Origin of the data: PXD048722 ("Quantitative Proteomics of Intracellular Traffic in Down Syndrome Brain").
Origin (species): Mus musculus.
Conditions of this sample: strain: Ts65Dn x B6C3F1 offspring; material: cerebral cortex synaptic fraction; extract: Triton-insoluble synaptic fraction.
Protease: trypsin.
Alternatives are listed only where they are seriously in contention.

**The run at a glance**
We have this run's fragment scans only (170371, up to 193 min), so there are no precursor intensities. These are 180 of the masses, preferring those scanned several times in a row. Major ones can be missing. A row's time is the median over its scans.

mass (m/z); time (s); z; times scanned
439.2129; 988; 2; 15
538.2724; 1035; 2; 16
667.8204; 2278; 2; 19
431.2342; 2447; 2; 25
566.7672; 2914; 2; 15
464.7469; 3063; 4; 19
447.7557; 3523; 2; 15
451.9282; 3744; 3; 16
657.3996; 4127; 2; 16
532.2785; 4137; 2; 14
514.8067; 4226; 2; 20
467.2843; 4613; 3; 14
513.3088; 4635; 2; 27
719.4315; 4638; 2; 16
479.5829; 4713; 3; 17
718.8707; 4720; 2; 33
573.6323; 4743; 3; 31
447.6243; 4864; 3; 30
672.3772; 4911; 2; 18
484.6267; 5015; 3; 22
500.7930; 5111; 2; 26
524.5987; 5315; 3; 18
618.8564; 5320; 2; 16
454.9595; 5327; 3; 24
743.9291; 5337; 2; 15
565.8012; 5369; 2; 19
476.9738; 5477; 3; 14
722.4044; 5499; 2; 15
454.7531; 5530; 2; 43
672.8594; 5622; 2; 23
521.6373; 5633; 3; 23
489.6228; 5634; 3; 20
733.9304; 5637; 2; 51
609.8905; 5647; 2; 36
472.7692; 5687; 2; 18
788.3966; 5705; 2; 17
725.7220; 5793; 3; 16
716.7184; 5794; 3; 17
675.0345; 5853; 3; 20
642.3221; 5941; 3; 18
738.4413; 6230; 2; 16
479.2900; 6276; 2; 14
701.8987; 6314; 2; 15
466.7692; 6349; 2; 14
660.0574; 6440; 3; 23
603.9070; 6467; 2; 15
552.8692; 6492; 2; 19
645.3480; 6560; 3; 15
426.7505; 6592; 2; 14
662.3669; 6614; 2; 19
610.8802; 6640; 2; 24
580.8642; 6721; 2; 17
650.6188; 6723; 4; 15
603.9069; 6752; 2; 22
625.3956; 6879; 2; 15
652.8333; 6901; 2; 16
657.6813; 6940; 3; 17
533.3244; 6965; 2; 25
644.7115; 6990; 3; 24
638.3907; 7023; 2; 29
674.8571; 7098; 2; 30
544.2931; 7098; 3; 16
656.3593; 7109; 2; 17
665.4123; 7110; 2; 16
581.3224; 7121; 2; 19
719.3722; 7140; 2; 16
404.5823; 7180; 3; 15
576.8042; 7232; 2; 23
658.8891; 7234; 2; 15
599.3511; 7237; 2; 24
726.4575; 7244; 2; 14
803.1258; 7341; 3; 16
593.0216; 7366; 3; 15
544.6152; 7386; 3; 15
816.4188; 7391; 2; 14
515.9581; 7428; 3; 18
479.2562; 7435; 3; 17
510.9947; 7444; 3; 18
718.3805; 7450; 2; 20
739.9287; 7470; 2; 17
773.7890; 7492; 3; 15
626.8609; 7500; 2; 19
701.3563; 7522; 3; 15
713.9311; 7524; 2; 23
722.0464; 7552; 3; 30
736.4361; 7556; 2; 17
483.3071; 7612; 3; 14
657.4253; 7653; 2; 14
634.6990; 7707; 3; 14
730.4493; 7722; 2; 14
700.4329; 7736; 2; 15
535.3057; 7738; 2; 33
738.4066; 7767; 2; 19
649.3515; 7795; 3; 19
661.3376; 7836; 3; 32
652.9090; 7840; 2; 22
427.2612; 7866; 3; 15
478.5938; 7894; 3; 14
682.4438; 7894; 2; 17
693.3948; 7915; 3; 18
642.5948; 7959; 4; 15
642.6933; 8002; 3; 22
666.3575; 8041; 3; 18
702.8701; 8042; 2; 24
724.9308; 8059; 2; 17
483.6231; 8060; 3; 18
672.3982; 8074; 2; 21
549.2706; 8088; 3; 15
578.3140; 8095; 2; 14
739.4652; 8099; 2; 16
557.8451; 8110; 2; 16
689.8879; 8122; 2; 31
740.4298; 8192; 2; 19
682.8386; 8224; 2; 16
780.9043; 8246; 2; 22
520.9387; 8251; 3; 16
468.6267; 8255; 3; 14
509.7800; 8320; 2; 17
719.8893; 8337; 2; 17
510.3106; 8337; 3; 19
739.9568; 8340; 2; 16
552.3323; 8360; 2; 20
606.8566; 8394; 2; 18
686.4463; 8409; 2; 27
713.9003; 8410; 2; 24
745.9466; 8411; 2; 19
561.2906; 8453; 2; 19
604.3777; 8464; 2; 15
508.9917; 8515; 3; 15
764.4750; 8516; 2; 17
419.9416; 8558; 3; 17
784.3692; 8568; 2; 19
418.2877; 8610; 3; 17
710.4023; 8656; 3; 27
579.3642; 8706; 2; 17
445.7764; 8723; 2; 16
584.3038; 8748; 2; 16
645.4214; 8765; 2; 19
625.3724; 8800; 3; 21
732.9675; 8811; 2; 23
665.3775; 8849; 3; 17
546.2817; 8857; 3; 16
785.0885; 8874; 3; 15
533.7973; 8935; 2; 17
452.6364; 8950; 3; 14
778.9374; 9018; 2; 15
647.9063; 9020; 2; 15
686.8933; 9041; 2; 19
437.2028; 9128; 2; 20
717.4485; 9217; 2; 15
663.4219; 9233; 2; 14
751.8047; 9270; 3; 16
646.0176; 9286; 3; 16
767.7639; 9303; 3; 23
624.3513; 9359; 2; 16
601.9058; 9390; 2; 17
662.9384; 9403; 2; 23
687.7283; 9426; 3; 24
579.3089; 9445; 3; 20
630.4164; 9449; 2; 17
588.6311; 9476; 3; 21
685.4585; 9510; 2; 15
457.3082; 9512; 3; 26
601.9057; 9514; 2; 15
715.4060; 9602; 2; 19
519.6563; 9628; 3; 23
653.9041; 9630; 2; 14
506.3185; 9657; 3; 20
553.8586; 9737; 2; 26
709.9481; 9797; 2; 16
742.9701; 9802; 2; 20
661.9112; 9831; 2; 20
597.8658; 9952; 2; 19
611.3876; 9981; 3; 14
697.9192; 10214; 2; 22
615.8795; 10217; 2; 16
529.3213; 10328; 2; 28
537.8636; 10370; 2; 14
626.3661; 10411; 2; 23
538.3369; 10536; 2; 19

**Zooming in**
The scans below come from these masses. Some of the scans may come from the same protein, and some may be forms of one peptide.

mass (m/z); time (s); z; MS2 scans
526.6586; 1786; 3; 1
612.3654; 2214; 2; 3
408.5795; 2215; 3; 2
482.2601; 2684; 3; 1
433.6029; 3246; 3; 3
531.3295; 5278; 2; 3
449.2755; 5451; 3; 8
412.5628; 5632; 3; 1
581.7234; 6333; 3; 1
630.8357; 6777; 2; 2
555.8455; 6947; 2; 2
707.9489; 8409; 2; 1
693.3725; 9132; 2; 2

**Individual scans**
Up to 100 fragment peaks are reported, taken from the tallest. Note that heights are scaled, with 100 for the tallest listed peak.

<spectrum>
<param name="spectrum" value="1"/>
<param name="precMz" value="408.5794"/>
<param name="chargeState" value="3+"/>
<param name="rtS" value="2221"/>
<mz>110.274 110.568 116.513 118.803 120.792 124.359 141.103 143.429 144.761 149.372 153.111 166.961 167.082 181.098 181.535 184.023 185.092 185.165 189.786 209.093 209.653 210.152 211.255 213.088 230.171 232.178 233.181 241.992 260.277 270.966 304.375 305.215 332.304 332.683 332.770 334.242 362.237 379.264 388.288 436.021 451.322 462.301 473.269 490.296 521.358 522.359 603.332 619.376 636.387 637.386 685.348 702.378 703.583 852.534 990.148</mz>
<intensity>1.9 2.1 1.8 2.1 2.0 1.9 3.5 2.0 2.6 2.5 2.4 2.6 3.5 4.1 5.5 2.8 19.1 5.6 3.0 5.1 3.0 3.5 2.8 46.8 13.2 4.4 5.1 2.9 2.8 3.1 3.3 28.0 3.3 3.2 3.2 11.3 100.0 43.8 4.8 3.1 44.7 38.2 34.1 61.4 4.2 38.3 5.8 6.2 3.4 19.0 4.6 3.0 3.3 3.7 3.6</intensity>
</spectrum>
Ions assigned: y1 +K[+304.2071] = 451.322 | y2 +A = 522.359 | y3 +D = 637.386 | b1 +[+304.2071]-G = 362.237 | b3 +AG = 490.296 | b5 +PD = 702.378 | y3-H2O = 619.376 | a1 = 334.242 | a3 = 462.301 | internal-PD-CO = 185.092 | internal-PD = 213.088 | tag ion = 305.215
Candidate peptides: {"[+304.2071]-GAGPDAK[+304.2071]": "95%"}
From: Period circadian protein homolog 3 (Per3, O70361)

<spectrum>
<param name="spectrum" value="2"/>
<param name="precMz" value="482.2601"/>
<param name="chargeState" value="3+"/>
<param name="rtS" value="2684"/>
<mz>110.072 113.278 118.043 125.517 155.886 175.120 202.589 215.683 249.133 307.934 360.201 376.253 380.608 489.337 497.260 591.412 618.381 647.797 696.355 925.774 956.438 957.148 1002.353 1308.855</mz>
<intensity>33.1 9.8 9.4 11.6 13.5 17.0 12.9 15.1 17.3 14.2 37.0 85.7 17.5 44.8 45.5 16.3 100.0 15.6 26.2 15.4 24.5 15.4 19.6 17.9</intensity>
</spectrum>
Ions assigned: y1 +R = 175.120 | y3 +GQ = 360.201 | y4 +H = 497.260 | y4++ = 249.133 | y6 +AQ = 696.355 | y8 +EM = 956.438 | b1 +[+304.2071]-A = 376.253 | b2 +I = 489.337 | b3 +E = 618.381 | imm(H) = 110.072
Candidate peptides: {"[+304.2071]-AIEMAQHGQR": "99%"}
From: Isoform 2 of Serine/threonine-protein kinase BRSK2 (Brsk2, Q69Z98-2) (or a close relative)

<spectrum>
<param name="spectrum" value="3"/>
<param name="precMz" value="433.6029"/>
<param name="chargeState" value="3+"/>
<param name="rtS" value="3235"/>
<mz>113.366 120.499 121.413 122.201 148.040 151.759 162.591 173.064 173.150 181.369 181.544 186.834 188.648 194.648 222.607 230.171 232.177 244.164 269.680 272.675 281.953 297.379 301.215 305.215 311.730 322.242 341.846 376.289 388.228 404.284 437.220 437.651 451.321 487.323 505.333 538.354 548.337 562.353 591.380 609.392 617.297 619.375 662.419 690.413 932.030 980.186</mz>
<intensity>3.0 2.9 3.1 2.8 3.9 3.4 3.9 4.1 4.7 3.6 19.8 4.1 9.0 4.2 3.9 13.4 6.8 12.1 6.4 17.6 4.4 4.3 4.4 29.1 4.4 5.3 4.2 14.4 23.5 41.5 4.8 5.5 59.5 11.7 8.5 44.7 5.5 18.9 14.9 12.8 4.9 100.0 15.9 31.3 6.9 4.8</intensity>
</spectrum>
Ions assigned: y1 +K[+304.2071] = 451.321 | y2 +S = 538.354 | y2++ = 269.680 | y3 +A = 609.392 | b1 +[+304.2071]-V = 404.284 | b2 +T = 505.333 | b3 +G = 562.353 | b4 +G = 619.375 | b5 +A = 690.413 | y3-H2O = 591.380 | y4-H2O = 662.419 | b2-H2O = 487.323 | a1 = 376.289 | tag ion = 305.215
Candidate peptides: {"[+304.2071]-VTGGAASK[+304.2071]": "99%"}
From: Large ribosomal subunit protein uL29 (Rpl35, Q6ZWV7)

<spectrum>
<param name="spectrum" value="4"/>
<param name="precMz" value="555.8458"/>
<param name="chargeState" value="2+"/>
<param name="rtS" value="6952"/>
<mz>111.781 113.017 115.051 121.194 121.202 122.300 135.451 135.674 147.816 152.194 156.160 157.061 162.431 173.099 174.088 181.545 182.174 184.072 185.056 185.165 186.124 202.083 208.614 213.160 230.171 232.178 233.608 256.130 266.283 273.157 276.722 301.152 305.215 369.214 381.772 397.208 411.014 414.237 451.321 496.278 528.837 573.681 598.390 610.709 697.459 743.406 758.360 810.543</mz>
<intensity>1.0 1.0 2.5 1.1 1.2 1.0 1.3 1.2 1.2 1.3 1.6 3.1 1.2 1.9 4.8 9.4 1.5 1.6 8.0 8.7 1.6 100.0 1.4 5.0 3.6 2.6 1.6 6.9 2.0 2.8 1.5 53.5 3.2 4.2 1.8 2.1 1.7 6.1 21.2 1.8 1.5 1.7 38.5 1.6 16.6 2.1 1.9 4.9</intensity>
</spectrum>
Ions assigned: y1 +K[+304.2071] = 451.321 | y2 +F = 598.390 | y3 +V = 697.459 | y4 +L = 810.543 | b2 +SN = 202.083 | b3 +V = 301.152 | b4 +L = 414.237 | b2-H2O = 184.072 | b2-NH3 = 185.056 | b4-NH3 = 397.208 | b5-NH3 = 496.278 | a2 = 174.088 | a3 = 273.157 | internal-VL-CO = 185.165 | internal-VL = 213.160 | tag ion = 305.215
Candidate peptides: {"SNVLVFK[+304.2071]": "98%"}
From: Heat shock 70 kDa protein 14 (Hspa14, Q99M31)

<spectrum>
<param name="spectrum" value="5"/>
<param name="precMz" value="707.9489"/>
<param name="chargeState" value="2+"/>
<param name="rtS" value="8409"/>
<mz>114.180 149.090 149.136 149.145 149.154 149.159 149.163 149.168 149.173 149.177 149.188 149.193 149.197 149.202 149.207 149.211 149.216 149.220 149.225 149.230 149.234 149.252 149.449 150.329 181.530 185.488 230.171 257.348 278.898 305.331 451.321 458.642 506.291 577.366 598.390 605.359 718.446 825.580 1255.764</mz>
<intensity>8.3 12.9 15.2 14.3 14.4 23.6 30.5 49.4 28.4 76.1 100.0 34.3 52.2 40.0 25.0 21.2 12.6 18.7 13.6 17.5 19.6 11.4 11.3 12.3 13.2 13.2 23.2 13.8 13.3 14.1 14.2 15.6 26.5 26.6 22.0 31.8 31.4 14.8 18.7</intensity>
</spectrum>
Against scan 4, this peptide measures about 304.21 Da heavier. The peaks in common include that scan's y1 and y2. Moved by the same mass: that scan's b2 to 506.291, b3 to 605.359, b4 to 718.446.
Ions assigned: y1 +K[+304.2071] = 451.321 | y2 +F = 598.390 | b2 +[+304.2071]-SN = 506.291 | b3 +V = 605.359 | b4 +L = 718.446 | a3 = 577.366
Candidate peptides: {"[+304.2071]-SNVLVFK[+304.2071]": "95%"}
From: Heat shock 70 kDa protein 14 (Hspa14, Q99M31)

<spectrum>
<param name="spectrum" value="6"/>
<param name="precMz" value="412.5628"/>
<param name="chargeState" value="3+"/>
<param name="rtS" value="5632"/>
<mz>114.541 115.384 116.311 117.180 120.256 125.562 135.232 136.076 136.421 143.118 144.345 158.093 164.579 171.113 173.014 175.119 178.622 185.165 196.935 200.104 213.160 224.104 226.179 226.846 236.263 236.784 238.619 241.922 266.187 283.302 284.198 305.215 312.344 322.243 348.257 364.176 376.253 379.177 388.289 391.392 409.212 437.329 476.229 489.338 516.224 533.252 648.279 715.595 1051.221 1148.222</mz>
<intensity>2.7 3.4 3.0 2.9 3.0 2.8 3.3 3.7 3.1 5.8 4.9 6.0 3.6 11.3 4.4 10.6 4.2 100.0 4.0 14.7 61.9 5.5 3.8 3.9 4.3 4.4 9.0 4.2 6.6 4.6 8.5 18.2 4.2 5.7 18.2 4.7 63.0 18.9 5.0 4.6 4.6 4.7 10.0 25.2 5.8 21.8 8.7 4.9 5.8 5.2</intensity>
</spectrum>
Ions assigned: y1 +R = 175.119 | y3 +CT = 379.177 | y4 +P = 476.229 | y4++ = 238.619 | y5 +G = 533.252 | y6 +D = 648.279 | b1 +[+304.2071]-A = 376.253 | b2 +L = 489.338 | y1-NH3 = 158.093 | y5-NH3 = 516.224 | a1 = 348.257 | tag ion = 305.215
Candidate peptides: {"[+304.2071]-ALVDGPCTR": "99%"}
From: Large ribosomal subunit protein eL14 (Rpl14, Q9CR57)

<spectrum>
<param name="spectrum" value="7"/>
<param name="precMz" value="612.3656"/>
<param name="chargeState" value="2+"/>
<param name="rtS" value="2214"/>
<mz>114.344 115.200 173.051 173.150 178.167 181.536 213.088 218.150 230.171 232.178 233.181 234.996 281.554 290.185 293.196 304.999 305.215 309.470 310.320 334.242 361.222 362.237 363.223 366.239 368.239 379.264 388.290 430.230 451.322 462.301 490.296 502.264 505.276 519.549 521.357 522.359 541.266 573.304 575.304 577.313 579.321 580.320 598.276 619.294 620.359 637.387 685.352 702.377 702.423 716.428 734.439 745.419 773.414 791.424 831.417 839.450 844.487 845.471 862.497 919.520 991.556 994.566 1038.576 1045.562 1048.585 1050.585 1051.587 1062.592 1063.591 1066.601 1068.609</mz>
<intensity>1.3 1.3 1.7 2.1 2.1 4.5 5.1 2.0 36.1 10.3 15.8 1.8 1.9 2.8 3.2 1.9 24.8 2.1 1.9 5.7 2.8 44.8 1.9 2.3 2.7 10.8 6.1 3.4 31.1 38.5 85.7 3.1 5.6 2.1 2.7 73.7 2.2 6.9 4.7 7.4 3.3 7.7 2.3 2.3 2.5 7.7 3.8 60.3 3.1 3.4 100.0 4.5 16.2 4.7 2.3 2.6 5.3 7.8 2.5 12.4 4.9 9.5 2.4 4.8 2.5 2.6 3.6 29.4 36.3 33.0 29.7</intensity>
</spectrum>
The same neutral mass as scan 1, in a different charge state and at about the same time. Recurring here: that scan's b1, b3, b5, y1, y2 and y3.
Ions assigned: y1 +K[+304.2071] = 451.322 | y2 +A = 522.359 | y3 +D = 637.387 | y4 +P = 734.439 | y6 +AG = 862.497 | b1 +[+304.2071]-G = 362.237 | b3 +AG = 490.296 | b5 +PD = 702.377 | b6 +A = 773.414 | y3-NH3 = 620.359 | y4-H2O = 716.428 | y6-H2O = 844.487 | y6-NH3 = 845.471 | a1 = 334.242 | a3 = 462.301 | a6 = 745.419 | internal-PD = 213.088 | tag ion = 305.215
Candidate peptides: {"[+304.2071]-GAGPDAK[+304.2071]": "95%"}
From: Period circadian protein homolog 3 (Per3, O70361)

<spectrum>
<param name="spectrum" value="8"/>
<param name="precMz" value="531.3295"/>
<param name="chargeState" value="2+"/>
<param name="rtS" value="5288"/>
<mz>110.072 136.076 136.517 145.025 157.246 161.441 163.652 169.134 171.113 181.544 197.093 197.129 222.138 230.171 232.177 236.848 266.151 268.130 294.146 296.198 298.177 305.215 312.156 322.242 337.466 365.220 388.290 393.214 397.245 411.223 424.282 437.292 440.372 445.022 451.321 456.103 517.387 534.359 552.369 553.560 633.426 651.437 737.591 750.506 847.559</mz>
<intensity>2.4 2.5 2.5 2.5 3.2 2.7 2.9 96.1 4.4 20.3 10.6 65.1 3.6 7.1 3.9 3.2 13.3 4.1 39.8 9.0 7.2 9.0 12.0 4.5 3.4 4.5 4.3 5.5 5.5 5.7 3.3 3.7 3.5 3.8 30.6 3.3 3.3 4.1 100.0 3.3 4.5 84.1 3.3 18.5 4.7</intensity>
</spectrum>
Ions assigned: y1 +K[+304.2071] = 451.321 | y2 +T = 552.369 | y3 +V = 651.437 | y4 +V = 750.506 | y5 +P = 847.559 | y5++ = 424.282 | b3 +[+42.0106]-ATP = 312.156 | b4 +V = 411.223 | y2-H2O = 534.359 | y3-H2O = 633.426 | b2-H2O = 197.093 | b3-H2O = 294.146 | b4-H2O = 393.214 | internal-PV-CO = 169.134 | internal-PV = 197.129 | internal-PVV = 296.198 | internal-TPV = 298.177 | internal-TPVV = 397.245 | tag ion = 305.215
Candidate peptides: {"[+42.0106]-ATPVVTK[+304.2071]": "99%"}
From: Katanin p80 WD40 repeat-containing subunit B1 (Katnb1, Q8BG40)

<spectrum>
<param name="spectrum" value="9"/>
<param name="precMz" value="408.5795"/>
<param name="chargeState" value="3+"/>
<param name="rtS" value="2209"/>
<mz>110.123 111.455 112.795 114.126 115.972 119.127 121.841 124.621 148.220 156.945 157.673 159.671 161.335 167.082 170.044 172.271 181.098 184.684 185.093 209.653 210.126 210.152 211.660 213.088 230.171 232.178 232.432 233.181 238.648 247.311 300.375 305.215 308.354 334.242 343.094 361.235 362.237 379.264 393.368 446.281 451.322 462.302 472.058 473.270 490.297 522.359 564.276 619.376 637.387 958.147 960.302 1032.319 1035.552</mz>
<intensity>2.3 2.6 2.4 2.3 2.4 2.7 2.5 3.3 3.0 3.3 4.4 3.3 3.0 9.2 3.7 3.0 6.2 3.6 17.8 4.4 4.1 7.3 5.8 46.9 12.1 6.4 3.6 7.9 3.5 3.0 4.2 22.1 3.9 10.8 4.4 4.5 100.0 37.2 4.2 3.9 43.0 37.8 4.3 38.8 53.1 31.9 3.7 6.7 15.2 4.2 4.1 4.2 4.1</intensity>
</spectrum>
Same neutral mass as scan 7, in a different charge state and at about the same time. Shared peaks include scan 7's b1, b3, y1, y2 and y3.
Ions assigned: y1 +K[+304.2071] = 451.322 | y2 +A = 522.359 | y3 +D = 637.387 | b1 +[+304.2071]-G = 362.237 | b3 +AG = 490.297 | y3-H2O = 619.376 | a1 = 334.242 | a3 = 462.302 | internal-PD-CO = 185.093 | internal-PD = 213.088 | tag ion = 305.215
Candidate peptides: {"[+304.2071]-GAGPDAK[+304.2071]": "95%"}
From: Period circadian protein homolog 3 (Per3, O70361)

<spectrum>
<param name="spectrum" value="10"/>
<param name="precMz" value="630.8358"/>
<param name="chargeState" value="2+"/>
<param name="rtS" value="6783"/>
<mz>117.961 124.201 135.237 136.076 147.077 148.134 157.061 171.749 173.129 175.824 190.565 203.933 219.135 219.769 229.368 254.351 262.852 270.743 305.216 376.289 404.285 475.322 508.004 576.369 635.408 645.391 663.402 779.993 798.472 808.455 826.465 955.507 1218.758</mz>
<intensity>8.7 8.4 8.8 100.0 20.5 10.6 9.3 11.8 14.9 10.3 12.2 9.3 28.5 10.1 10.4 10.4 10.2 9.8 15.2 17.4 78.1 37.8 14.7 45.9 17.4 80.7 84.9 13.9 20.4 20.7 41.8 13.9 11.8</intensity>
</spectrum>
Ions assigned: y2 +SL = 219.135 | b1 +[+304.2071]-V = 404.285 | b2 +A = 475.322 | b3 +T = 576.369 | b4 +S = 663.402 | b5 +Y = 826.465 | b6 +E = 955.507 | b4-H2O = 645.391 | b5-H2O = 808.455 | a1 = 376.289 | a4 = 635.408 | a5 = 798.472 | imm(Y) = 136.076 | tag ion = 305.216
Candidate peptides: {"[+304.2071]-VATSYESSL": "99%"}
From: Isoform 2 of Serine/threonine-protein kinase BRSK2 (Brsk2, Q69Z98-2) (or a close relative)

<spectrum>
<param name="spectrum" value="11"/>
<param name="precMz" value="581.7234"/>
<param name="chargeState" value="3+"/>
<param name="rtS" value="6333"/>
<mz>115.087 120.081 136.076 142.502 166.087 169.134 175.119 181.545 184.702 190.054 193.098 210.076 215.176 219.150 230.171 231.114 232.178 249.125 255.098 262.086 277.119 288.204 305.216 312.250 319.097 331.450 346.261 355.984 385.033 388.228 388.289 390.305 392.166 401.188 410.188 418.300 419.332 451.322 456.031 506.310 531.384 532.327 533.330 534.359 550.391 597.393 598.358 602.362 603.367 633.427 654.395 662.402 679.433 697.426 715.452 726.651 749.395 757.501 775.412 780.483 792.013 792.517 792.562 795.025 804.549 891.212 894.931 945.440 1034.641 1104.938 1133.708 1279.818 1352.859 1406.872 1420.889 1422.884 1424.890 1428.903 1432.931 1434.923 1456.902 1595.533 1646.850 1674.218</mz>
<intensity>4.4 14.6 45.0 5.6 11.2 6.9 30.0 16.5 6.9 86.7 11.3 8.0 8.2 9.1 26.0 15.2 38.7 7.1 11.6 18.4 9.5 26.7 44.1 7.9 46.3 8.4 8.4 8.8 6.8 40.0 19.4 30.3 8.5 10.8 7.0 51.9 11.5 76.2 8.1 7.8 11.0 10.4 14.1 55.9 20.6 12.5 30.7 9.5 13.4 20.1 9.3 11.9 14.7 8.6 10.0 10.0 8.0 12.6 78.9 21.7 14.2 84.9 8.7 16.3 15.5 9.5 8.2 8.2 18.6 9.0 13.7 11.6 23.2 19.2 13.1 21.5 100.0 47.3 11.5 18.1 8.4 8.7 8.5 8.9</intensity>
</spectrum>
Ions assigned: y1 +K[+304.2071] = 451.322 | y2 +V = 550.391 | y3 +E = 679.433 | y4 +T = 780.483 | b1 +[+304.2071]-I = 418.300 | b2 +I = 531.384 | b5++ +K[+304.2071]TE = 597.393 | y3-NH3 = 662.402 | a1 = 390.305 | tag ion = 305.216
Candidate peptides: {"[+304.2071]-IIK[+304.2071]TEVK[+304.2071]": "90%"}
From: Large ribosomal subunit protein eL14 (Rpl14, Q9CR57)

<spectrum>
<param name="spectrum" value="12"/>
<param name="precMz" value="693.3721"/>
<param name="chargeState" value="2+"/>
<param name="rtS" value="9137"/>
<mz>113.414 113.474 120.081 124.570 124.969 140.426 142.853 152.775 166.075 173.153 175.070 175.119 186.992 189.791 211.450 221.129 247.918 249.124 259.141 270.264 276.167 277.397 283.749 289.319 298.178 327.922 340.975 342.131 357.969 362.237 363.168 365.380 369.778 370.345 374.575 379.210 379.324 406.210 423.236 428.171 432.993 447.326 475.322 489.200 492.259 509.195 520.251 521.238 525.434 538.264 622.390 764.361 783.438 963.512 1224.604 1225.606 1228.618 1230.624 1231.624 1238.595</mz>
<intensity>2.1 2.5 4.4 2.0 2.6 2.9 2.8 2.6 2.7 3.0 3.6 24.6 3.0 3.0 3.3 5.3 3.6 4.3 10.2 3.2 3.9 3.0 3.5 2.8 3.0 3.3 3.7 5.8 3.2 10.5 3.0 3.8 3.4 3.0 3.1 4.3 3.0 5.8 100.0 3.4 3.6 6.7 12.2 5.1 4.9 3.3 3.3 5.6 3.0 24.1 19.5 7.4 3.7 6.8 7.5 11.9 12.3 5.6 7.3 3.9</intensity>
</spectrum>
Ions assigned: none made
Candidate peptides: no peptide assigned

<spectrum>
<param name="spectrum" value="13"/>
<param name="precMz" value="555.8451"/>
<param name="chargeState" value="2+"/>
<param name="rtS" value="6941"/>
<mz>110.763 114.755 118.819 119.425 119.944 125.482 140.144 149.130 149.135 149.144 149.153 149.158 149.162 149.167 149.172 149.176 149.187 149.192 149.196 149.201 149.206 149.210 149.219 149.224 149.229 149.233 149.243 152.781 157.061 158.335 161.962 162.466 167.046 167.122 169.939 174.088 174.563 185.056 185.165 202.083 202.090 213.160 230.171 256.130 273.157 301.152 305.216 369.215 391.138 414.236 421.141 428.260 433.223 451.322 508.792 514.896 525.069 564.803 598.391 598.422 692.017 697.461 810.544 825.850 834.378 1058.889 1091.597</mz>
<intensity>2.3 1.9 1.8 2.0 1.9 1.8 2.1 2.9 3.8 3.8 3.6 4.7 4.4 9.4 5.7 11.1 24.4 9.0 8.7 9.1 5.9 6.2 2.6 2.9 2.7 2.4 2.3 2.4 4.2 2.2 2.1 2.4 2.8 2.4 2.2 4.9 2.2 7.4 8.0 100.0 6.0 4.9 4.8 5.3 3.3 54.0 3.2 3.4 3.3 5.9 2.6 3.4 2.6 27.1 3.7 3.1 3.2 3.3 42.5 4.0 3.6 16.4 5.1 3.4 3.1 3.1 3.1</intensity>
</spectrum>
Same precursor as scan 4 and at about the same time. The peaks in common include that scan's b2, b3, b4, y1, y2, y3 and y4.
Ions assigned: y1 +K[+304.2071] = 451.322 | y2 +F = 598.391 | y3 +V = 697.461 | y4 +L = 810.544 | b2 +SN = 202.083 | b3 +V = 301.152 | b4 +L = 414.236 | b2-NH3 = 185.056 | a2 = 174.088 | a3 = 273.157 | internal-VL-CO = 185.165 | internal-VL = 213.160 | tag ion = 305.216
Candidate peptides: {"SNVLVFK[+304.2071]": "95%"}
From: Heat shock 70 kDa protein 14 (Hspa14, Q99M31)

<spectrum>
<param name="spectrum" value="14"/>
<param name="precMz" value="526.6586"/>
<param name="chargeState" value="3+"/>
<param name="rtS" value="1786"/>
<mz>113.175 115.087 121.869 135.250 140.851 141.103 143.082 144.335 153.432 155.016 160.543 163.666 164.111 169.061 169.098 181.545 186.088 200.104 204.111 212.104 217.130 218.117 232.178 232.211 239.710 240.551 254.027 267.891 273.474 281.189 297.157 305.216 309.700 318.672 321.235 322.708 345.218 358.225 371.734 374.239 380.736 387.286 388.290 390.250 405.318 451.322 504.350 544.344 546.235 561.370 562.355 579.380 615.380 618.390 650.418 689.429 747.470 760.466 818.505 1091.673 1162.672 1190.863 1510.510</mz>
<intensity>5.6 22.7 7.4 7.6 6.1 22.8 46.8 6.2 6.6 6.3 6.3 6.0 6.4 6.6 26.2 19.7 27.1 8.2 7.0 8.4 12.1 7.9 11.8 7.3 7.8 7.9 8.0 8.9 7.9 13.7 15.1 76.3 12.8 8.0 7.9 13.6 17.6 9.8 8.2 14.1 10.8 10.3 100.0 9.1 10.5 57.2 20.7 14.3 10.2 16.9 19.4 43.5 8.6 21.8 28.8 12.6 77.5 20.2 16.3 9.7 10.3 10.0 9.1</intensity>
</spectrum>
Ions assigned: y1 +K[+304.2071] = 451.322 | y2 +Q = 579.380 | y3 +A = 650.418 | y4 +P = 747.470 | y4++ = 374.239 | y5 +A = 818.505 | b2 +AA = 143.082 | b3 +G = 200.104 | b5 +QK[+304.2071] = 760.466 | b5++ = 380.736 | y2-H2O = 561.370 | y2-NH3 = 562.355 | b5-H2O++ = 371.734 | a2 = 115.087 | internal-PAQ = 297.157 | internal-GQK[+304.2071] = 618.390 | internal-AGQK[+304.2071] = 689.429 | tag ion = 305.216
Candidate peptides: {"AAGQK[+304.2071]APAQK[+304.2071]": "99%"}
From: Large ribosomal subunit protein eL14 (Rpl14, Q9CR57)

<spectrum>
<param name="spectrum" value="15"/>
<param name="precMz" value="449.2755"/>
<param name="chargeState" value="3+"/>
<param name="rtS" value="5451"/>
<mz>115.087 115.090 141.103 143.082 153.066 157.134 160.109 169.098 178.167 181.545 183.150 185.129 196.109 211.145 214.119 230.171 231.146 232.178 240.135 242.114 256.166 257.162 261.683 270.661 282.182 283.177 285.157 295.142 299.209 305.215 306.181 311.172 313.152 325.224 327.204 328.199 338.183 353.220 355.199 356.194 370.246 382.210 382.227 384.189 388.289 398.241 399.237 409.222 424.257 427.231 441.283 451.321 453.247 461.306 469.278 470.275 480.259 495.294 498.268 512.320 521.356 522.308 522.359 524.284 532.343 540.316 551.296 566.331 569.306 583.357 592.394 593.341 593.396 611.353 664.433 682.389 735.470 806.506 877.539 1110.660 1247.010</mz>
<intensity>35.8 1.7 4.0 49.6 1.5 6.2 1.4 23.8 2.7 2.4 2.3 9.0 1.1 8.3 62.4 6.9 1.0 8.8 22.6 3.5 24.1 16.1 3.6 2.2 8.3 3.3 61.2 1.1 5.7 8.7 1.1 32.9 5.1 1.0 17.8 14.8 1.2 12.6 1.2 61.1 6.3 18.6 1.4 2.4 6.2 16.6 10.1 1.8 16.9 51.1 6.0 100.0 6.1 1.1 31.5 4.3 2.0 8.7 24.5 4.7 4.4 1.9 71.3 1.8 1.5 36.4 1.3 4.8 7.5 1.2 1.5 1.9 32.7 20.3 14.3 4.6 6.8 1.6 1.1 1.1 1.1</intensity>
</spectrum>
Ions assigned: y1 +K[+304.2071] = 451.321 | y2 +A = 522.359 | y2++ = 261.683 | y3 +A = 593.396 | y4 +A = 664.433 | y5 +A = 735.470 | y6 +A = 806.506 | y7 +A = 877.539 | b2 +AA = 143.082 | b3 +I = 256.166 | b4 +A = 327.204 | b5 +A = 398.241 | b6 +A = 469.278 | b7 +A = 540.316 | b8 +A = 611.353 | b9 +A = 682.389 | b7-H2O = 522.308 | b8-H2O = 593.341 | a2 = 115.087 | a4 = 299.209 | a5 = 370.246 | a6 = 441.283 | a7 = 512.320 | a8 = 583.357 | internal-AI-CO = 157.134 | internal-AI = 185.129 | internal-AAA = 214.119 | internal-AAAA = 285.157 | tag ion = 305.215
Candidate peptides: {"AAIAAAAAAAAAK[+304.2071]": "99%"}
From: Large ribosomal subunit protein eL14 (Rpl14, Q9CR57)

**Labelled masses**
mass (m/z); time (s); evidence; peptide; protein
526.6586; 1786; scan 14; AAGQK[+304.2071]APAQK[+304.2071]; Rpl14
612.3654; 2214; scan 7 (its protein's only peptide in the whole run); [+304.2071]-GAGPDAK[+304.2071]; Per3 (rests on one peptide)
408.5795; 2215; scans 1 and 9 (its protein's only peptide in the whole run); [+304.2071]-GAGPDAK[+304.2071]; Per3 (rests on one peptide)
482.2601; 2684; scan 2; [+304.2071]-AIEMAQHGQR; Brsk2 (or a close relative)
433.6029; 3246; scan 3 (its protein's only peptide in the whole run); [+304.2071]-VTGGAASK[+304.2071]; Rpl35 (rests on one peptide)
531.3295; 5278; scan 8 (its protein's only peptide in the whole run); [+42.0106]-ATPVVTK[+304.2071]; Katnb1 (rests on one peptide)
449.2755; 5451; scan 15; AAIAAAAAAAAAK[+304.2071]; Rpl14
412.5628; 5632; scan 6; [+304.2071]-ALVDGPCTR; Rpl14
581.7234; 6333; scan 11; [+304.2071]-IIK[+304.2071]TEVK[+304.2071]; Rpl14
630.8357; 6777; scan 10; [+304.2071]-VATSYESSL; Brsk2 (or a close relative)
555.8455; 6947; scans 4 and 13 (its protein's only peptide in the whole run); SNVLVFK[+304.2071]; Hspa14 (rests on one peptide)
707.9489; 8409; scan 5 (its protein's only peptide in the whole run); [+304.2071]-SNVLVFK[+304.2071]; Hspa14 (rests on one peptide)
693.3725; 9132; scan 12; unknown; -

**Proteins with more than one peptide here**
- Scans 2 and 10: 2 peptides of Isoform 2 of Serine/threonine-protein kinase BRSK2 (Brsk2, Q69Z98-2). These scans cover residues 401-410 and 667-675 of its 675 residues. Each could also come from a close relative.
- Scans 6, 11, 14 and 15: 4 peptides of Large ribosomal subunit protein eL14 (Rpl14, Q9CR57). These scans cover residues 36-44, 122-128, 148-160 and 175-184 of its 217 residues.